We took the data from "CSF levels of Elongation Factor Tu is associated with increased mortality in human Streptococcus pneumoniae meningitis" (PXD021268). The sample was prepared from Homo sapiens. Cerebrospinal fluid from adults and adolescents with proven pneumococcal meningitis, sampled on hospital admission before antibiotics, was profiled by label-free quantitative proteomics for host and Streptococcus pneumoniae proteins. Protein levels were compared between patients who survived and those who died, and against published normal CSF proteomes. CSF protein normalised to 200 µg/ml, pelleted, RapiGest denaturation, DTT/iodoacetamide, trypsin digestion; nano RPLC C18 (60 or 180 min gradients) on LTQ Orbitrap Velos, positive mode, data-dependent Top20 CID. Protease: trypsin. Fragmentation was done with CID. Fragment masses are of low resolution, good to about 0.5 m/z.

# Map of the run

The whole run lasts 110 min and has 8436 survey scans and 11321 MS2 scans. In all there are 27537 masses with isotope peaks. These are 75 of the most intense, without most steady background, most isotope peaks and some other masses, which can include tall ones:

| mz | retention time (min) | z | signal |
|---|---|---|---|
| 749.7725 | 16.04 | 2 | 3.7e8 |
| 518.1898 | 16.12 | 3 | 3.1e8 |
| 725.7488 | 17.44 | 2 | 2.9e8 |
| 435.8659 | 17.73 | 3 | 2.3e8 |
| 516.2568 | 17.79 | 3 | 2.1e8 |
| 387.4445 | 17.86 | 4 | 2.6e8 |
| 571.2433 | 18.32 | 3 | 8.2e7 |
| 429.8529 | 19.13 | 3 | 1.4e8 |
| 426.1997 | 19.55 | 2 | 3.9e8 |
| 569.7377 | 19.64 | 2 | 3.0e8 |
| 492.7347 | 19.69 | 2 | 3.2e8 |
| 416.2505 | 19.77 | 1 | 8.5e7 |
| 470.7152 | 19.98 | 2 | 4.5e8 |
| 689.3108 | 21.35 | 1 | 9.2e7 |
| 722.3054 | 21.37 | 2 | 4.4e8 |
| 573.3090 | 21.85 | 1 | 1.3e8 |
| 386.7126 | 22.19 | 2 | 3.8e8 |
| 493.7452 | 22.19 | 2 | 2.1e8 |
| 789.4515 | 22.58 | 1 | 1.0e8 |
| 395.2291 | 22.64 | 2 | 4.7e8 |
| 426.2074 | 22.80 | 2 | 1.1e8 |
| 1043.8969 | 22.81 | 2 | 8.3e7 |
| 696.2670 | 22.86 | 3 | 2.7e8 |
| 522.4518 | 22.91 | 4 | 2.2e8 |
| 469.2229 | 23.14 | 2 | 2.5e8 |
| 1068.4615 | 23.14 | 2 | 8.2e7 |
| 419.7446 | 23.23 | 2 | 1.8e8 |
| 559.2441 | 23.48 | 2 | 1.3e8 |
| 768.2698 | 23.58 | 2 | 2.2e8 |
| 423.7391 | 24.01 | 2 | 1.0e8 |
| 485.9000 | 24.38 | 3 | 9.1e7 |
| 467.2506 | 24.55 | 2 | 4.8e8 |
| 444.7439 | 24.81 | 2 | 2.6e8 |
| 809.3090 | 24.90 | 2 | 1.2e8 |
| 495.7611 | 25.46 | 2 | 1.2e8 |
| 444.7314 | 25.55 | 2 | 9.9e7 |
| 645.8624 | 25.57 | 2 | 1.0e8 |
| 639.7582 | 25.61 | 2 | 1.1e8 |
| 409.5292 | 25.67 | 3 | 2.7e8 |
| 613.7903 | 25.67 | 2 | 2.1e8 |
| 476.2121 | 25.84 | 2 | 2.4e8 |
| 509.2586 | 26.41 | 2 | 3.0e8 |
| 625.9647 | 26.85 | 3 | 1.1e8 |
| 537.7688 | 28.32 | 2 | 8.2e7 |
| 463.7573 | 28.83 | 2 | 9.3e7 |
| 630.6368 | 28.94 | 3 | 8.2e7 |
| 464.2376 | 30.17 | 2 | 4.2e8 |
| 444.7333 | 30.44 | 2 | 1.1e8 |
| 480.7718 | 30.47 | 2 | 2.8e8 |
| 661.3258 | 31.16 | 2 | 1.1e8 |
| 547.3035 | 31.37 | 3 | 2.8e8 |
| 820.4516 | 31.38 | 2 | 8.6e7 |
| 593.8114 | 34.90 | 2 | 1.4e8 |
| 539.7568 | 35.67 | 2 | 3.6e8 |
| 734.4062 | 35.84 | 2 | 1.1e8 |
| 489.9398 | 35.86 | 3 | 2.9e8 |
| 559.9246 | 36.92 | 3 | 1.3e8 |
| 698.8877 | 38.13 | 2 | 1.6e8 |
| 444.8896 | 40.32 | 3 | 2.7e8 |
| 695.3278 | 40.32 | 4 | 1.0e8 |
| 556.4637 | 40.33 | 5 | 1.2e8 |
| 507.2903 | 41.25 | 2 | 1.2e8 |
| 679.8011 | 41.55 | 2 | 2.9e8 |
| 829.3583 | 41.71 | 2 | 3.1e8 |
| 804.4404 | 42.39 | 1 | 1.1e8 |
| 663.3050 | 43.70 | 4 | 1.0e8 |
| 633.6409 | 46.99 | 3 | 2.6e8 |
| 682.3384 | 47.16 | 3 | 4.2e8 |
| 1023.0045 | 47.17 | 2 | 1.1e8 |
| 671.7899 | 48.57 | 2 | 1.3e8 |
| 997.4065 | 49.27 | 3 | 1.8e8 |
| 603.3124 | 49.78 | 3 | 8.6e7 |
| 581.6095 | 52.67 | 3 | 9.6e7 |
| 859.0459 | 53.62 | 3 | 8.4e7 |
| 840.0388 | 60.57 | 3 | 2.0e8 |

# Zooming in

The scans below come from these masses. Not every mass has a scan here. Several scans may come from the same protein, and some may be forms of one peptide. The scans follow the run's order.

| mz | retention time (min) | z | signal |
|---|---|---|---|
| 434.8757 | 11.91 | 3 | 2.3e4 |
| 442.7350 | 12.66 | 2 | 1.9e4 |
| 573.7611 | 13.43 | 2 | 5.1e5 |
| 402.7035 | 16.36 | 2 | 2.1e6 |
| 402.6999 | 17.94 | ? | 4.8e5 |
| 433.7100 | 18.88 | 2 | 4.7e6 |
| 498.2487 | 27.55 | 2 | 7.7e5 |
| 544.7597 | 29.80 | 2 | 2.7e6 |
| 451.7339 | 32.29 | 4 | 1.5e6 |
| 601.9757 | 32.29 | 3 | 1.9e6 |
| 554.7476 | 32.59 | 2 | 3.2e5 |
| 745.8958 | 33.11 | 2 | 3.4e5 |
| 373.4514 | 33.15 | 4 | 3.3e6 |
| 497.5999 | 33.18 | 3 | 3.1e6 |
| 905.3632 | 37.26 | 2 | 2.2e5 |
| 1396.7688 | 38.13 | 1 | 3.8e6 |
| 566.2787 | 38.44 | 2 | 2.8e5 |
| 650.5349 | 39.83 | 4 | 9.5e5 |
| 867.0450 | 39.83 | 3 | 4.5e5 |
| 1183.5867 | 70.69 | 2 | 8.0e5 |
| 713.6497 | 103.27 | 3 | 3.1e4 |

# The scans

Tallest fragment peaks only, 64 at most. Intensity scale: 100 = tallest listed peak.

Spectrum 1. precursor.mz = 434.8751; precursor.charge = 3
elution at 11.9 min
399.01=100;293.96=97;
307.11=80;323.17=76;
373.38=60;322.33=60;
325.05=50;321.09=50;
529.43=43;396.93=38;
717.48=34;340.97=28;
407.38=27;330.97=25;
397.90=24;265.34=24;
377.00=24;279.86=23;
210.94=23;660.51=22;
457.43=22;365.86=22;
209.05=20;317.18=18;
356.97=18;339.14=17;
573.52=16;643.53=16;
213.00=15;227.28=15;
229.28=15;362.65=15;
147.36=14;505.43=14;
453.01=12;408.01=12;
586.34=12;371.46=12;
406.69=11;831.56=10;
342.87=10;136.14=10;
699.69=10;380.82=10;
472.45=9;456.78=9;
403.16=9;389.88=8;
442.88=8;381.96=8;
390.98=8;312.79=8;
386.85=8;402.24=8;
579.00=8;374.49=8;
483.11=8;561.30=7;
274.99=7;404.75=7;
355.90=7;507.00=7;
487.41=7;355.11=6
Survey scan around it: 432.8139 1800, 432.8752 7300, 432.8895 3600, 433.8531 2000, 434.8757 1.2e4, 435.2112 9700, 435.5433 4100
Proposed sequence: RHYEGSTVPEK
Chance of being right: 99%
Fragment matches:
imm Y: 136.14
y1: 147.36
b3^2: 229.28
b4^2: 293.96
b5^2: 322.33
y6^2: 330.97
b6-H2O^2: 356.97
b6^2: 365.86
y3: 373.38
y3 M+1: 374.49
y4: 472.45
y9^2 or b9-H2O^2: 505.43
y5: 573.52
b10^2: 579.00
b4: 586.34
y6: 660.51
y7: 717.48
b7: 831.56

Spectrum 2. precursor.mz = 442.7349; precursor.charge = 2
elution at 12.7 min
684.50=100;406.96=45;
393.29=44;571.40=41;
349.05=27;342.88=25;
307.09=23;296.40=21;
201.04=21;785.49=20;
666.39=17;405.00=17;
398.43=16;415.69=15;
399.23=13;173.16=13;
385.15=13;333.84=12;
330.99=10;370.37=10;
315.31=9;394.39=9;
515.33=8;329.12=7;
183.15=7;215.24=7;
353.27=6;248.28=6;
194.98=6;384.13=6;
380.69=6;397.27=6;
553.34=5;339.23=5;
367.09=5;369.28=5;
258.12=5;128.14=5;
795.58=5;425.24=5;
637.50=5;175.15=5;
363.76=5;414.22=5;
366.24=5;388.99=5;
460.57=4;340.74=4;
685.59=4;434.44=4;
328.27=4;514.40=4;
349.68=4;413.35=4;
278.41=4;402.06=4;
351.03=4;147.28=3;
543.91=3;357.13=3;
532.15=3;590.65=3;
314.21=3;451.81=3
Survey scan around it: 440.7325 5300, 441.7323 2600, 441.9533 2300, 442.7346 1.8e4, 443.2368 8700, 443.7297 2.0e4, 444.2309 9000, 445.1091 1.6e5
Proposed sequence: VTLEGHTK
Chance of being right: 99%
Fragment matches:
y1: 147.28
a2: 173.16
b2-H2O: 183.15
b2: 201.04
y2: 248.28
b3-H2O: 296.40
b3: 314.21
y6-H2O^2: 333.84
y6^2: 342.88
y3: 385.15
y7^2: 393.29
y5-H2O: 553.34
y5: 571.40
b6: 637.50
y6-H2O: 666.39
y6: 684.50
y6 M+1: 685.59
y7: 785.49

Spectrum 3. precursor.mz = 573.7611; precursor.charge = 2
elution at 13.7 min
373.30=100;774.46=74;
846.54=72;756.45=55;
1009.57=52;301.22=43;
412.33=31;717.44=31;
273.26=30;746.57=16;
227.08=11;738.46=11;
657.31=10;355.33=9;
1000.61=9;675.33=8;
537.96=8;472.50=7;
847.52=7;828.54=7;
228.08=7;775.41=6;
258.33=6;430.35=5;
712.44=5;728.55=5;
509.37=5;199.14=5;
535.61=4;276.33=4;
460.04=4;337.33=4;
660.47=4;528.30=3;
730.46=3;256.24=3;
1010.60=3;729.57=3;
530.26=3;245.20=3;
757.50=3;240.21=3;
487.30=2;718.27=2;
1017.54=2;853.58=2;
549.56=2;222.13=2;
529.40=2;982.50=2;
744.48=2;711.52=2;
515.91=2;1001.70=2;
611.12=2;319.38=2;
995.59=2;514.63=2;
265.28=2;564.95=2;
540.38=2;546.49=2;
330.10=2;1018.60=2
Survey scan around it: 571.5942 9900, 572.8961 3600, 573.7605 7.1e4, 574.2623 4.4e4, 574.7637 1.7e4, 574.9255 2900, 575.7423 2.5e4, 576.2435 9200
Relative to scan 1, the neutral mass is about 156.10 Da lighter. Shared peaks include scan 1's y3, y4, y6 and y7. Shifted by that mass: scan 1's b4 to 430.35 (b3 here), b7 to 675.33 (b6 here).
Proposed sequence: HYEGSTVPEK
Chance of being right: 99%
Fragment matches:
y2-H2O: 258.33
a2: 273.26
y2: 276.33
b2: 301.22
y3-H2O: 355.33
y3: 373.30
b3-H2O: 412.33
b3: 430.35
y4: 472.50
b4: 487.30
b6-H2O: 657.31
y6: 660.47
b6: 675.33
y7: 717.44
y7 M+1: 718.27
b7-H2O: 756.45
b7-H2O M+1: 757.50
b7: 774.46
b7 M+1: 775.41
y8-H2O: 828.54
y8: 846.54
y8 M+1: 847.52
b8-H2O: 853.58
b9-H2O: 982.50
b9: 1000.61
b9 M+1: 1001.70
y9: 1009.57
y9 M+1: 1010.60

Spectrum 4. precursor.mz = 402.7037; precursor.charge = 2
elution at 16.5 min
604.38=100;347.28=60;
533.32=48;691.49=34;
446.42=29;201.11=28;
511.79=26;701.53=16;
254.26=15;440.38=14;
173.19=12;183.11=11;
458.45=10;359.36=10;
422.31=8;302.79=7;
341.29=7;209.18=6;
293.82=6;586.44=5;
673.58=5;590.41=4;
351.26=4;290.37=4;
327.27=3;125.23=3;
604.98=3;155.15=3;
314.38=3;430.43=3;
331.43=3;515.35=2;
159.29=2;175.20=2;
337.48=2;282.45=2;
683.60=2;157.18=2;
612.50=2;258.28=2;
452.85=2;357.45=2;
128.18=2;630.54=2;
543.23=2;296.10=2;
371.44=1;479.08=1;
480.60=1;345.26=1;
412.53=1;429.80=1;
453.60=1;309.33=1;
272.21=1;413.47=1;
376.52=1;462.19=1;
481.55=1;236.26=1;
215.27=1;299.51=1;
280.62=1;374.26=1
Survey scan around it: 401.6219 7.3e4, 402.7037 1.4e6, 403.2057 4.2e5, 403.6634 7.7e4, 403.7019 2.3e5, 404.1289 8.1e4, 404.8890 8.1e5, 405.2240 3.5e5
Proposed sequence: LSASVGDR
Chance of being right: 99%
Fragment matches:
a2: 173.19
y1: 175.20
b2-H2O: 183.11
b2: 201.11
b3-H2O: 254.26
y2: 290.37
y6^2: 302.79
a4: 331.43
b4-H2O: 341.29
y3: 347.28
b4: 359.36
a5: 430.43
b5-H2O: 440.38
y4: 446.42
b5: 458.45
y5: 533.32
y6-H2O: 586.44
y6: 604.38
y7-H2O: 673.58
y7: 691.49

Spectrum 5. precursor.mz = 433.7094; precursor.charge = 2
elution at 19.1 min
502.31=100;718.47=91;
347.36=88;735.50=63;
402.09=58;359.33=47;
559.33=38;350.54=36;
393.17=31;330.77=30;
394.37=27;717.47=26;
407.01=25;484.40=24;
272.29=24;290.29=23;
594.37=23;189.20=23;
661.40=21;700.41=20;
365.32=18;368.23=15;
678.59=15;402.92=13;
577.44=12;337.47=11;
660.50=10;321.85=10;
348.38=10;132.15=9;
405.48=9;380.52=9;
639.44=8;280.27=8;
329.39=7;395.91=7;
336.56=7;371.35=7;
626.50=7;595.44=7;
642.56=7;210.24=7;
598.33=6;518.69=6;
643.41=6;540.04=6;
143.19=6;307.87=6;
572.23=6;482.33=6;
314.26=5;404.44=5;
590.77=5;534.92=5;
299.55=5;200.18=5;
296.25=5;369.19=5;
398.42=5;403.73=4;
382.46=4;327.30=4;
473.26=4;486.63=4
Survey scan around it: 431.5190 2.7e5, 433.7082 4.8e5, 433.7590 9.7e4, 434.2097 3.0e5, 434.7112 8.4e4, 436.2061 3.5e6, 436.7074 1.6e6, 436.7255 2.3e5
Proposed sequence: QVHPDTGI
Chance of being right: 99%
Fragment matches:
y1: 132.15
y2: 189.20
a2: 200.18
b2-H2O: 210.24
y3-H2O: 272.29
y3: 290.29
b3-H2O: 347.36
b3: 365.32
y5-H2O: 484.40
y5: 502.31
b5-H2O: 559.33
b5: 577.44
y6: 639.44
b6-H2O: 660.50
b6-NH3: 661.40
b7-H2O: 717.47
b7-NH3: 718.47
b7: 735.50

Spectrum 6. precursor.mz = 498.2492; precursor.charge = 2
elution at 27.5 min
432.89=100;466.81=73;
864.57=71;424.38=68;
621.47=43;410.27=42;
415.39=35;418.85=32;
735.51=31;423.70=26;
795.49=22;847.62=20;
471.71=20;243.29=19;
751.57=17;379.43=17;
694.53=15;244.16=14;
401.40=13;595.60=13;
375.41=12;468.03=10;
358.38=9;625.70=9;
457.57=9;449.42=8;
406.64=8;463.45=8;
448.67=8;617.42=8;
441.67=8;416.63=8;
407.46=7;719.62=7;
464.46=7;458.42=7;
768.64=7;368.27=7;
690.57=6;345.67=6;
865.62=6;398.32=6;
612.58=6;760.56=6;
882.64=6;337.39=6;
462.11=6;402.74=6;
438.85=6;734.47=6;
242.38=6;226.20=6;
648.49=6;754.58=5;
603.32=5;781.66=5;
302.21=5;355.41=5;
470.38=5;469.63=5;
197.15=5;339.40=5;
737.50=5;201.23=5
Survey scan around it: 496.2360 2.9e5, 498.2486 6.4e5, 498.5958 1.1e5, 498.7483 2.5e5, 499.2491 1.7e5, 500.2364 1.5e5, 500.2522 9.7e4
Proposed sequence: LQHLENEL
Chance of being right: 99%
Fragment matches:
b2: 242.38
y2-H2O: 243.29
y3-NH3: 358.38
y3: 375.41
b3: 379.43
b7^2 or y7-H2O^2: 432.89
y5: 617.42
b5: 621.47
b6: 735.51
y6-NH3: 737.50
y6: 754.58
b7: 864.57
y7: 882.64

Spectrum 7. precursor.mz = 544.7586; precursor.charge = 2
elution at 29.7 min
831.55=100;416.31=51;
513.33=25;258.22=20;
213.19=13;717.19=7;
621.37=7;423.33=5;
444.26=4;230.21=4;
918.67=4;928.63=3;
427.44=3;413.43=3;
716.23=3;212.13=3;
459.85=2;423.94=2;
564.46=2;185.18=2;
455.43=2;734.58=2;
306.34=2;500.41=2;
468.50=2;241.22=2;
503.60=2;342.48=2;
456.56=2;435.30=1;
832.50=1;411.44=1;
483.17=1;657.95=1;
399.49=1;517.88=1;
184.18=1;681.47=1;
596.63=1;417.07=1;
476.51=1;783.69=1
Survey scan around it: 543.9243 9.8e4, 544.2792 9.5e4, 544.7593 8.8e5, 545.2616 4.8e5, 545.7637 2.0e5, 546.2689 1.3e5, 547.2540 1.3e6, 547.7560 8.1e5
Proposed sequence: (cam)-LSPLGEEMR
Chance of being right: 85%
Lower-ranked matches: anything else (15%)
Fragment matches:
a2: 230.21
b2: 258.22
y2: 306.34
y7^2: 416.31
y8^2: 459.85
b4: 468.50
y4: 564.46
y5: 621.37
y7: 831.55
y7 M+1: 832.50
y8: 918.67

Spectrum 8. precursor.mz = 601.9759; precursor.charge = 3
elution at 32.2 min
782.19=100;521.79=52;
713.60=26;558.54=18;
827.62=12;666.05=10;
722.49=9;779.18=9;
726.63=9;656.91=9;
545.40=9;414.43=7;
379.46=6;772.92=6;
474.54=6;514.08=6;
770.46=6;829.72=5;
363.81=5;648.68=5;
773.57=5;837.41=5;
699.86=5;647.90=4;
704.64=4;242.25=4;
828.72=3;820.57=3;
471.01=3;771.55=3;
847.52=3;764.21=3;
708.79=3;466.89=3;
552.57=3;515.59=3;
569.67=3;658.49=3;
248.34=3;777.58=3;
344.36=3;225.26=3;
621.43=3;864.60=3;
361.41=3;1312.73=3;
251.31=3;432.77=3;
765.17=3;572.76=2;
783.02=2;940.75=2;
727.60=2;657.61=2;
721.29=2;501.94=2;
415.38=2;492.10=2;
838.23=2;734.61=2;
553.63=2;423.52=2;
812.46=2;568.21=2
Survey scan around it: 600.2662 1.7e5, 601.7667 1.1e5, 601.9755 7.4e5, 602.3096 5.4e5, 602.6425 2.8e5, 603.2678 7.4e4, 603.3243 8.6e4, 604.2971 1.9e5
Relative to scan 6, the neutral mass is about 808.42 Da heavier. Shared peaks include scan 6's b2, b3, b5 and b7.
Proposed sequence: LQHLENELTHDIITK
Chance of being right: 99%
Fragment matches:
b2-NH3: 225.26
b2: 242.25
y2: 248.34
y3-NH3: 344.36
b3: 379.46
y7^2: 414.43
y8^2: 471.01
y13^3: 521.79
y14-H2O^3: 558.54
b5: 621.43
y11^2 or b11-H2O^2: 656.91
b11^2: 666.05
y12^2 or b12-H2O^2: 713.60
b12^2: 722.49
y6: 726.63
y6 M+1: 727.60
b13^2: 779.18
y13^2: 782.19
y7: 827.62
y7 M+1: 828.72
b14^2: 829.72
b7: 864.60
y8: 940.75

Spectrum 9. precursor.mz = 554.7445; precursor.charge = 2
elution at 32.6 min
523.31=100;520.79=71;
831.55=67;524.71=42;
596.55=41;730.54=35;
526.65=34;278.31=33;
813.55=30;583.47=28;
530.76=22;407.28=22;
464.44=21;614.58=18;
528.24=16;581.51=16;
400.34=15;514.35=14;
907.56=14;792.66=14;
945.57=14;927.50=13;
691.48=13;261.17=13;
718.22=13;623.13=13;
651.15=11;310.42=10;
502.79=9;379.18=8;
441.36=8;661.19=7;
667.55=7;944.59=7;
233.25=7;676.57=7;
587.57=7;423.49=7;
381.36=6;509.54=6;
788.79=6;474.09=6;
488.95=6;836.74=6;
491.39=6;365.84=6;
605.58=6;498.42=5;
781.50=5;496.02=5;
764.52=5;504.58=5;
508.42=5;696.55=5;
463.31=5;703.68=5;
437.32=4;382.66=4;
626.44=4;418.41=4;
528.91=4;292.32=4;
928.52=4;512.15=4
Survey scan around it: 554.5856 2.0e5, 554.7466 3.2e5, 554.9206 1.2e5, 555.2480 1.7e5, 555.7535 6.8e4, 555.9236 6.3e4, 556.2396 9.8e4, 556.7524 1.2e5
Proposed sequence: YNTFC(cam)IYK
Chance of being right: 99%
Fragment matches:
b2-NH3: 261.17
b2: 278.31
y2: 310.42
y5^2: 365.84
b3: 379.18
y3: 423.49
y7-H2O^2: 464.44
a4: 498.42
b4-H2O: 508.42
y4: 583.47
y5: 730.54
b6-H2O: 781.50
y6-H2O: 813.55
y6: 831.55
y7-H2O: 927.50
b7-H2O: 944.59
y7: 945.57

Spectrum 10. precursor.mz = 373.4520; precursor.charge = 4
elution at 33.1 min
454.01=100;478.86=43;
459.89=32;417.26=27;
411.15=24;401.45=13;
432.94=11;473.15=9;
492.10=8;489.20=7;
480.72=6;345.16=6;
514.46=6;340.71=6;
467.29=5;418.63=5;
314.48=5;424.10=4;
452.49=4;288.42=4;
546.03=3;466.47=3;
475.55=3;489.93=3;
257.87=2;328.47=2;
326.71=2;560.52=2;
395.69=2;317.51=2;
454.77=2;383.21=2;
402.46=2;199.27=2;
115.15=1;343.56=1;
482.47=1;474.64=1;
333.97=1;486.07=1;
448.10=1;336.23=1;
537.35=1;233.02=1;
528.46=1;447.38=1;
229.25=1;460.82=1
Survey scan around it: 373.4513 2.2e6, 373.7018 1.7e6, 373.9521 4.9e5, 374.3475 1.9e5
Proposed sequence: GGQEHFAHLLILR
Chance of being right: 99%
Fragment matches:
y4^2: 257.87
y2: 288.42
y5^2: 314.48
y3: 401.45
y3 M+1: 402.46
y10-H2O^3: 411.15
y10^3: 417.26
y7^2: 418.63
b8^2: 432.94
y11^3: 459.89
y12^3: 478.86
y8^2: 492.10
y4: 514.46
b10^2: 546.03

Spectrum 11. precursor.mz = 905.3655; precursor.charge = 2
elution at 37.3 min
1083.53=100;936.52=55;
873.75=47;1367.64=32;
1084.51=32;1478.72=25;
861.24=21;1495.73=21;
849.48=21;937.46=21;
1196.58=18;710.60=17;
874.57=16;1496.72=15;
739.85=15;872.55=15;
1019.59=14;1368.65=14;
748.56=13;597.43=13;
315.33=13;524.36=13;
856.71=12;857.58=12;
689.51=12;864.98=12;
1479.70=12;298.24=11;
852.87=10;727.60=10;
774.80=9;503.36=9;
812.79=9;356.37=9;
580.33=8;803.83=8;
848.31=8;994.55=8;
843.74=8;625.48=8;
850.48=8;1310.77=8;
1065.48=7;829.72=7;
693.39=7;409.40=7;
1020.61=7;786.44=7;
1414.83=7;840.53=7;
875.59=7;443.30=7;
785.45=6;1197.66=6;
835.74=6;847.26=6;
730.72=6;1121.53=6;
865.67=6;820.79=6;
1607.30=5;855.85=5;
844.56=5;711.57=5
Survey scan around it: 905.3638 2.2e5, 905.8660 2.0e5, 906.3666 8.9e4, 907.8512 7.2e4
Proposed sequence: WQQGNIFSC(cam)SVM(ox)HEA
Chance of being right: 99%
Fragment matches:
b2-NH3: 298.24
b2: 315.33
y3: 356.37
b3: 443.30
y4: 503.36
b5-NH3: 597.43
y6: 689.51
b6-NH3: 710.60
b6-NH3 M+1: 711.57
b6: 727.60
y13^2: 748.56
y14^2: 812.79
y7: 849.48
y7 M+1: 850.48
b14^2: 861.24
b7: 874.57
b7 M+1: 875.59
y8: 936.52
y8 M+1: 937.46
y9-H2O: 1065.48
y9: 1083.53
y9 M+1: 1084.51
b9: 1121.53
y10: 1196.58
y10 M+1: 1197.66
y11: 1310.77
y12: 1367.64
y12 M+1: 1368.65
y13-NH3: 1478.72
y13-NH3 M+1: 1479.70
y13: 1495.73
y13 M+1: 1496.72

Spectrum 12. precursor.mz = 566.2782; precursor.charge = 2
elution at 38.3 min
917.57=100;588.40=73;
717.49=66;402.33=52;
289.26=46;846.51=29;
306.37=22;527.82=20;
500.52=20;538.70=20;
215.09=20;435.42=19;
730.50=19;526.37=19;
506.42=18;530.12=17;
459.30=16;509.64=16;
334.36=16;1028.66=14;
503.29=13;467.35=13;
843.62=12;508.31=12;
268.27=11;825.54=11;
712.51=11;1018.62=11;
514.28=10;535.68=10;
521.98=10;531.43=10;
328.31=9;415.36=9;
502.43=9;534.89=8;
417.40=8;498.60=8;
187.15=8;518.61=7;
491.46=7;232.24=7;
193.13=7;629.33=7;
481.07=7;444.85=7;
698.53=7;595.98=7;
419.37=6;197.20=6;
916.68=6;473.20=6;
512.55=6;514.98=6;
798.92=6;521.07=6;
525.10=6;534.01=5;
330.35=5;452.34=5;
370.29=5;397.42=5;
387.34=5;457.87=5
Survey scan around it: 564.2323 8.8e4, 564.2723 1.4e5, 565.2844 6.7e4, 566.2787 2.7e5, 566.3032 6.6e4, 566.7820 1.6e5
Proposed sequence: LTAEEWLGGR
Chance of being right: 99%
Fragment matches:
a2: 187.15
b2-H2O: 197.20
b2: 215.09
y2: 232.24
b3-H2O: 268.27
y3: 289.26
a4: 387.34
b4-H2O: 397.42
y4: 402.33
b4: 415.36
y8^2: 459.30
b5-H2O: 526.37
y5: 588.40
b6-H2O: 712.51
y6: 717.49
b6: 730.50
b7-H2O: 825.54
b7: 843.62
y7: 846.51
y8: 917.57
y9: 1018.62

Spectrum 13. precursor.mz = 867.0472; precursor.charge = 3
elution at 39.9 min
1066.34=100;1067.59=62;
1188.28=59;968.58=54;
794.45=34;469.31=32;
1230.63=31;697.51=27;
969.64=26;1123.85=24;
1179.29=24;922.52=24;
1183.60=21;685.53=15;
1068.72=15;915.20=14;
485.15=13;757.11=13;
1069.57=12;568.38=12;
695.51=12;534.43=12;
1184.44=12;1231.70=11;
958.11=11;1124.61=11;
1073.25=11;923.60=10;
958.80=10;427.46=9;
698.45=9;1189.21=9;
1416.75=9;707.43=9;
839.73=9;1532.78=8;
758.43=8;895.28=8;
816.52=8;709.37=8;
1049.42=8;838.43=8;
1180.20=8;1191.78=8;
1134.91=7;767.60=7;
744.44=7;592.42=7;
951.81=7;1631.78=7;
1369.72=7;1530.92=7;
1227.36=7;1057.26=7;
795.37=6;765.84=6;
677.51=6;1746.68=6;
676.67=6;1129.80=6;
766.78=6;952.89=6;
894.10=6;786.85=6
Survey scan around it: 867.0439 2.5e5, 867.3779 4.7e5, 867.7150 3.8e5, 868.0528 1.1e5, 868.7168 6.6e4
Proposed sequence: SHEDPEVQFNWYVDGVEVHNAK
Chance of being right: 99%
Fragment matches:
y8^2: 427.46
y4 or b4: 469.31
y9^2: 485.15
y10^2: 534.43
y5: 568.38
b10^2: 592.42
b11^2: 685.53
b6: 695.51
y6: 697.51
y6 M+1: 698.45
y13-H2O^2 or b19^3: 757.11
y13^2: 765.84
b7: 794.45
b7 M+1: 795.37
b13^2: 816.52
y21^3: 838.43
y14^2: 839.73
b8: 922.52
b8 M+1: 923.60
y9: 968.58
y9 M+1: 969.64
y18^2 or b18^2: 1066.34
y10: 1067.59
y10 M+1: 1068.72
y19^2: 1123.85
b19^2: 1134.91
y20-H2O^2: 1179.29
b10: 1183.60
b10 M+1: 1184.44
y20^2: 1188.28
b20^2: 1191.78
b21^2: 1227.36
y11: 1230.63
y11 M+1: 1231.70
b11: 1369.72
y12: 1416.75
y13: 1530.92
b12: 1532.78
b13: 1631.78

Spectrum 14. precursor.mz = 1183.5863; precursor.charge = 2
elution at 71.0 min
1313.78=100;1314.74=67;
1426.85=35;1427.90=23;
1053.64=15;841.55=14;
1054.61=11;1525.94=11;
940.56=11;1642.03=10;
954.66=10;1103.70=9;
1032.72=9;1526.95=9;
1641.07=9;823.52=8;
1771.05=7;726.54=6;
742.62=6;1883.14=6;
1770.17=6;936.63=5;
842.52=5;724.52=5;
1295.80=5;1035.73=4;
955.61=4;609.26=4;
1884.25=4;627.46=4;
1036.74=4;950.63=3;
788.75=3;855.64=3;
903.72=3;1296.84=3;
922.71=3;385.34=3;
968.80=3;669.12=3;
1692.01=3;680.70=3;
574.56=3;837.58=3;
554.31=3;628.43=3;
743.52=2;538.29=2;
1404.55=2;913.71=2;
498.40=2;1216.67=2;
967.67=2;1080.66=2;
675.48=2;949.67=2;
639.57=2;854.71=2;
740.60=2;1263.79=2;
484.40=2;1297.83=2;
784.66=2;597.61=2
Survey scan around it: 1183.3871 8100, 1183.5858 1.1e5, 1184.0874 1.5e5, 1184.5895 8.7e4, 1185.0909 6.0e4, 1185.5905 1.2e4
Proposed sequence: HPTFNKITNPLAEFAFSLYR
Chance of being right: 60%
Lower-ranked matches: HPTFNKITPNLAEFAFSLYR (15%); anything else (25%)
Fragment matches (top candidate):
y4: 538.29
b5: 597.61
y10^2: 609.26
b15^2: 841.55
y7: 903.72
b8-NH3: 922.71
y8: 1032.72
b9-H2O: 1035.73
b9: 1053.64
b9 M+1: 1054.61
y9: 1103.70
y10: 1216.67
b11: 1263.79
y11-H2O: 1295.80
y11: 1313.78
y11 M+1: 1314.74
y14: 1642.03
y15: 1770.17
y15 M+1: 1771.05

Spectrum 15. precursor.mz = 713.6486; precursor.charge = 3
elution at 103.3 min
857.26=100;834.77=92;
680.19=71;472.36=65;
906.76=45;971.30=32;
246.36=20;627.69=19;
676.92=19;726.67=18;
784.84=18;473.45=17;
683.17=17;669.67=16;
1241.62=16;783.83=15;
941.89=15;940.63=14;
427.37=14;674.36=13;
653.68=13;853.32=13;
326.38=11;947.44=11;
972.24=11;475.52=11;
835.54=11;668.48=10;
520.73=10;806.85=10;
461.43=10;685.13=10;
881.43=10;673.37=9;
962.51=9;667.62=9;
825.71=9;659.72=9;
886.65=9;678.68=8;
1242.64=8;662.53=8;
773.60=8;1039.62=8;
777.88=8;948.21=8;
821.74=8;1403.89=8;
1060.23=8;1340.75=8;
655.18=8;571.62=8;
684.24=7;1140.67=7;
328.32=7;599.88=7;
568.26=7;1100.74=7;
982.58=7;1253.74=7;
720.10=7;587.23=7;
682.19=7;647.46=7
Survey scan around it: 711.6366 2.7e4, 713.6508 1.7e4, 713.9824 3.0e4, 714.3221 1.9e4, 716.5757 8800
Proposed sequence: TPEVTC(cam)VVVDVSHEDPEVQ
Chance of being right: 99%
Fragment matches:
y2: 246.36
b3: 328.32
b4: 427.37
y4: 472.36
y4 M+1: 473.45
y9^2: 520.73
y5: 587.23
y11^2: 627.69
y12^2: 676.92
y13^2: 726.67
y14^2: 806.85
b15-H2O^2: 825.71
b15^2: 834.77
y7: 853.32
y15^2: 857.26
b8: 886.65
y16^2: 906.76
y8: 940.63
b17^2: 947.44
y17^2: 971.30
y9: 1039.62
b10: 1100.74
y11: 1253.74

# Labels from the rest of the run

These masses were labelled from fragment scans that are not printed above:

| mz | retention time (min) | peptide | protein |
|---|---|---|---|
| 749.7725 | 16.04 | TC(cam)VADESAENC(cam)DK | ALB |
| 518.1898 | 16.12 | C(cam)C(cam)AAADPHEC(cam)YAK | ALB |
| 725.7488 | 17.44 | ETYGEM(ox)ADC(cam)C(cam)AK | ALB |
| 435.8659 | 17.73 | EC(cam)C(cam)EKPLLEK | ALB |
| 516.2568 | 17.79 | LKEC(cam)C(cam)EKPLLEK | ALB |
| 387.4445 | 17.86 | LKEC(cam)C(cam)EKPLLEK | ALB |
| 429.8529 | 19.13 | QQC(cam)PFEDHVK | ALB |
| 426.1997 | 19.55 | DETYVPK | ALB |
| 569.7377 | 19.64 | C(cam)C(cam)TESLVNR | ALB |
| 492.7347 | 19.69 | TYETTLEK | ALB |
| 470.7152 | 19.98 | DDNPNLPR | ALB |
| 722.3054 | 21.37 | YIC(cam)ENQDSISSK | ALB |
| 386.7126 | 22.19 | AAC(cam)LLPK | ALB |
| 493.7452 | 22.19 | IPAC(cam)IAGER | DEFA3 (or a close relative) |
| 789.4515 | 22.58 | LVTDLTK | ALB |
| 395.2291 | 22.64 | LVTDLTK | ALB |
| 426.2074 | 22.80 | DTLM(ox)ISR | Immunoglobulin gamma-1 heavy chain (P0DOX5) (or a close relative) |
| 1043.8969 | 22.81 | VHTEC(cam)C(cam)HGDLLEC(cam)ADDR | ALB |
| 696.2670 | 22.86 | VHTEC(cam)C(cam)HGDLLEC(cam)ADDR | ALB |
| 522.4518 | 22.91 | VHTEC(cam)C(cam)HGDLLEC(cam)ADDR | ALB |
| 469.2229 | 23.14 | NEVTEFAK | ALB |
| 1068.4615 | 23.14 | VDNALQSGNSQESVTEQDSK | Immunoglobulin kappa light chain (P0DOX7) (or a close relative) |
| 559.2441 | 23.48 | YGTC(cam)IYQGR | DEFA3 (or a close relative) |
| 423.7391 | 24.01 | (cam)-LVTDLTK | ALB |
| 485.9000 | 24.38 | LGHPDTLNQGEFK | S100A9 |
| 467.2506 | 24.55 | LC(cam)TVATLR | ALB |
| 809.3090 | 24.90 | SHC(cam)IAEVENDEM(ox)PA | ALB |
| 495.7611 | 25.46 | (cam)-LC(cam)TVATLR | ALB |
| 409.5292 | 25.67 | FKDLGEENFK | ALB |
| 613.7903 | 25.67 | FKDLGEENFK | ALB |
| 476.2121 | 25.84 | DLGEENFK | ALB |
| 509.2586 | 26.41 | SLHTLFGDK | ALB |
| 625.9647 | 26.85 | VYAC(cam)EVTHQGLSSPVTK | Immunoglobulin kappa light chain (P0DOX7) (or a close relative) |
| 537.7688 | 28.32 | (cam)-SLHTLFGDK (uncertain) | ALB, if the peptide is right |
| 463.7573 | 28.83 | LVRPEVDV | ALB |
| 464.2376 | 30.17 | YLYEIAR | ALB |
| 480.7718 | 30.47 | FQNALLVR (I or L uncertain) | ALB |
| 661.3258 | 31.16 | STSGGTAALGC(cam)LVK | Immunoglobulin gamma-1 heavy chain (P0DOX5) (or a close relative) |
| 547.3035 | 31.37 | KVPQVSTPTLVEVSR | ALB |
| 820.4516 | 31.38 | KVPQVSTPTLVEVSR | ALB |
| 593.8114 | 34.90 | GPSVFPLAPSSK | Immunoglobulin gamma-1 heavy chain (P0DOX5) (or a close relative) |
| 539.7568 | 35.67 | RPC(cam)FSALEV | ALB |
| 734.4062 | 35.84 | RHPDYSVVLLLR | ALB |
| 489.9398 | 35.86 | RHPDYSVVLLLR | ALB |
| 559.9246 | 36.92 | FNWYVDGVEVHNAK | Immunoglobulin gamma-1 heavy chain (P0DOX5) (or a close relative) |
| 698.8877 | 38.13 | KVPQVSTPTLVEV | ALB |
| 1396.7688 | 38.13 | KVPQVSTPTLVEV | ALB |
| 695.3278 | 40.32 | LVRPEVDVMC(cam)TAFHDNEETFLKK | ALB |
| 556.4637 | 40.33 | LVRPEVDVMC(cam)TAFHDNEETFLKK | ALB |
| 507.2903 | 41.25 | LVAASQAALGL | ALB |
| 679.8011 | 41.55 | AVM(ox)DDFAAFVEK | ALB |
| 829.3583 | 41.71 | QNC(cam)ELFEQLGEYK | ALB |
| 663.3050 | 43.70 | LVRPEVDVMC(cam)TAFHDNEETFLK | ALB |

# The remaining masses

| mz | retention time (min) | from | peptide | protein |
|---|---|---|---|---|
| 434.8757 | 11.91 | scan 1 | RHYEGSTVPEK | HP |
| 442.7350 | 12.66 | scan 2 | VTLEGHTK | CORO1A |
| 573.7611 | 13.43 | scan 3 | HYEGSTVPEK | HP |
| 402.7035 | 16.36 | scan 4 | LSASVGDR | Immunoglobulin kappa light chain (P0DOX7) (or a close relative) |
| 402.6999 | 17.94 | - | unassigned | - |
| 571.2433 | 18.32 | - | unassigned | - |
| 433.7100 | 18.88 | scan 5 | QVHPDTGI | H2BC5 (or a close relative) |
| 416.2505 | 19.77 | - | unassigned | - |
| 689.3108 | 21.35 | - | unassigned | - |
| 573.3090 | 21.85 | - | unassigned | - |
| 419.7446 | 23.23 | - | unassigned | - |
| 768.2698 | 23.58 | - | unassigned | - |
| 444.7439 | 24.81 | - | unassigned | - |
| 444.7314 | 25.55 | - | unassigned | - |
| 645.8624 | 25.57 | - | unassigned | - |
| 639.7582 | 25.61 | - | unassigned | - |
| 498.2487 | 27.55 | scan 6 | LQHLENEL | SERPINA1 |
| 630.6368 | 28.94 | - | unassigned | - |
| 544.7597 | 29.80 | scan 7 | (cam)-LSPLGEEMR | APOA1 |
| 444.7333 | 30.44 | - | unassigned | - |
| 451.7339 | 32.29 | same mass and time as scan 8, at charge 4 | LQHLENELTHDIITK | SERPINA1 |
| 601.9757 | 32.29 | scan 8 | LQHLENELTHDIITK | SERPINA1 |
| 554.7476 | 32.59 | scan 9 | YNTFC(cam)IYK | C4BPA |
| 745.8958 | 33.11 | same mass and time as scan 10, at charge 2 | GGQEHFAHLLILR | ORM1 |
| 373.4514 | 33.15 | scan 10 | GGQEHFAHLLILR | ORM1 |
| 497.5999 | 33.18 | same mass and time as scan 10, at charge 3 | GGQEHFAHLLILR | ORM1 |
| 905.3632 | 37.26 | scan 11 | WQQGNIFSC(cam)SVM(ox)HEA | IGHG3 |
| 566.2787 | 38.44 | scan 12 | LTAEEWLGGR | CORO1A |
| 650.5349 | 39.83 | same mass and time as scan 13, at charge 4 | SHEDPEVQFNWYVDGVEVHNAK | IGHG2 |
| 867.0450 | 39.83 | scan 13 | SHEDPEVQFNWYVDGVEVHNAK | IGHG2 |
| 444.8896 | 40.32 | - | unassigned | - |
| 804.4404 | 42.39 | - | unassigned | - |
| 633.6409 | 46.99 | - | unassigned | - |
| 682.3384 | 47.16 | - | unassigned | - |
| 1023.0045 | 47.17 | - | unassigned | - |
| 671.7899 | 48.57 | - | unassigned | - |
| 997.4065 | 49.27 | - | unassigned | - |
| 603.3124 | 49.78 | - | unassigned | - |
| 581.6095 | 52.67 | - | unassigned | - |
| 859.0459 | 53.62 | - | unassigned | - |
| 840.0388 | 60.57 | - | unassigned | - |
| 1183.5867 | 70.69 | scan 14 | HPTFNKITNPLAEFAFSLYR (uncertain) | - |
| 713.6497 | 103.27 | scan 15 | TPEVTC(cam)VVVDVSHEDPEVQ | IGHG3 (or a close relative) |

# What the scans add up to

- Scans 1 and 3: 2 peptides of Haptoglobin (HP, P00738). These scans cover residues 311-321 of its 406 residues.
- Scans 2 and 12: 2 peptides of Coronin-1A (CORO1A, P31146). These scans cover residues 125-132 and 374-383 of its 461 residues.
- Scans 6 and 8: 2 peptides of Alpha-1-antitrypsin (SERPINA1, P01009). These scans cover residues 284-298 of its 418 residues.
- Scans 11 and 15: 2 peptides of Immunoglobulin heavy constant gamma 3 (IGHG3, P01860). These scans cover residues 186-204 and 347-361 of its 446 residues. 1 of the peptides could also come from a close relative.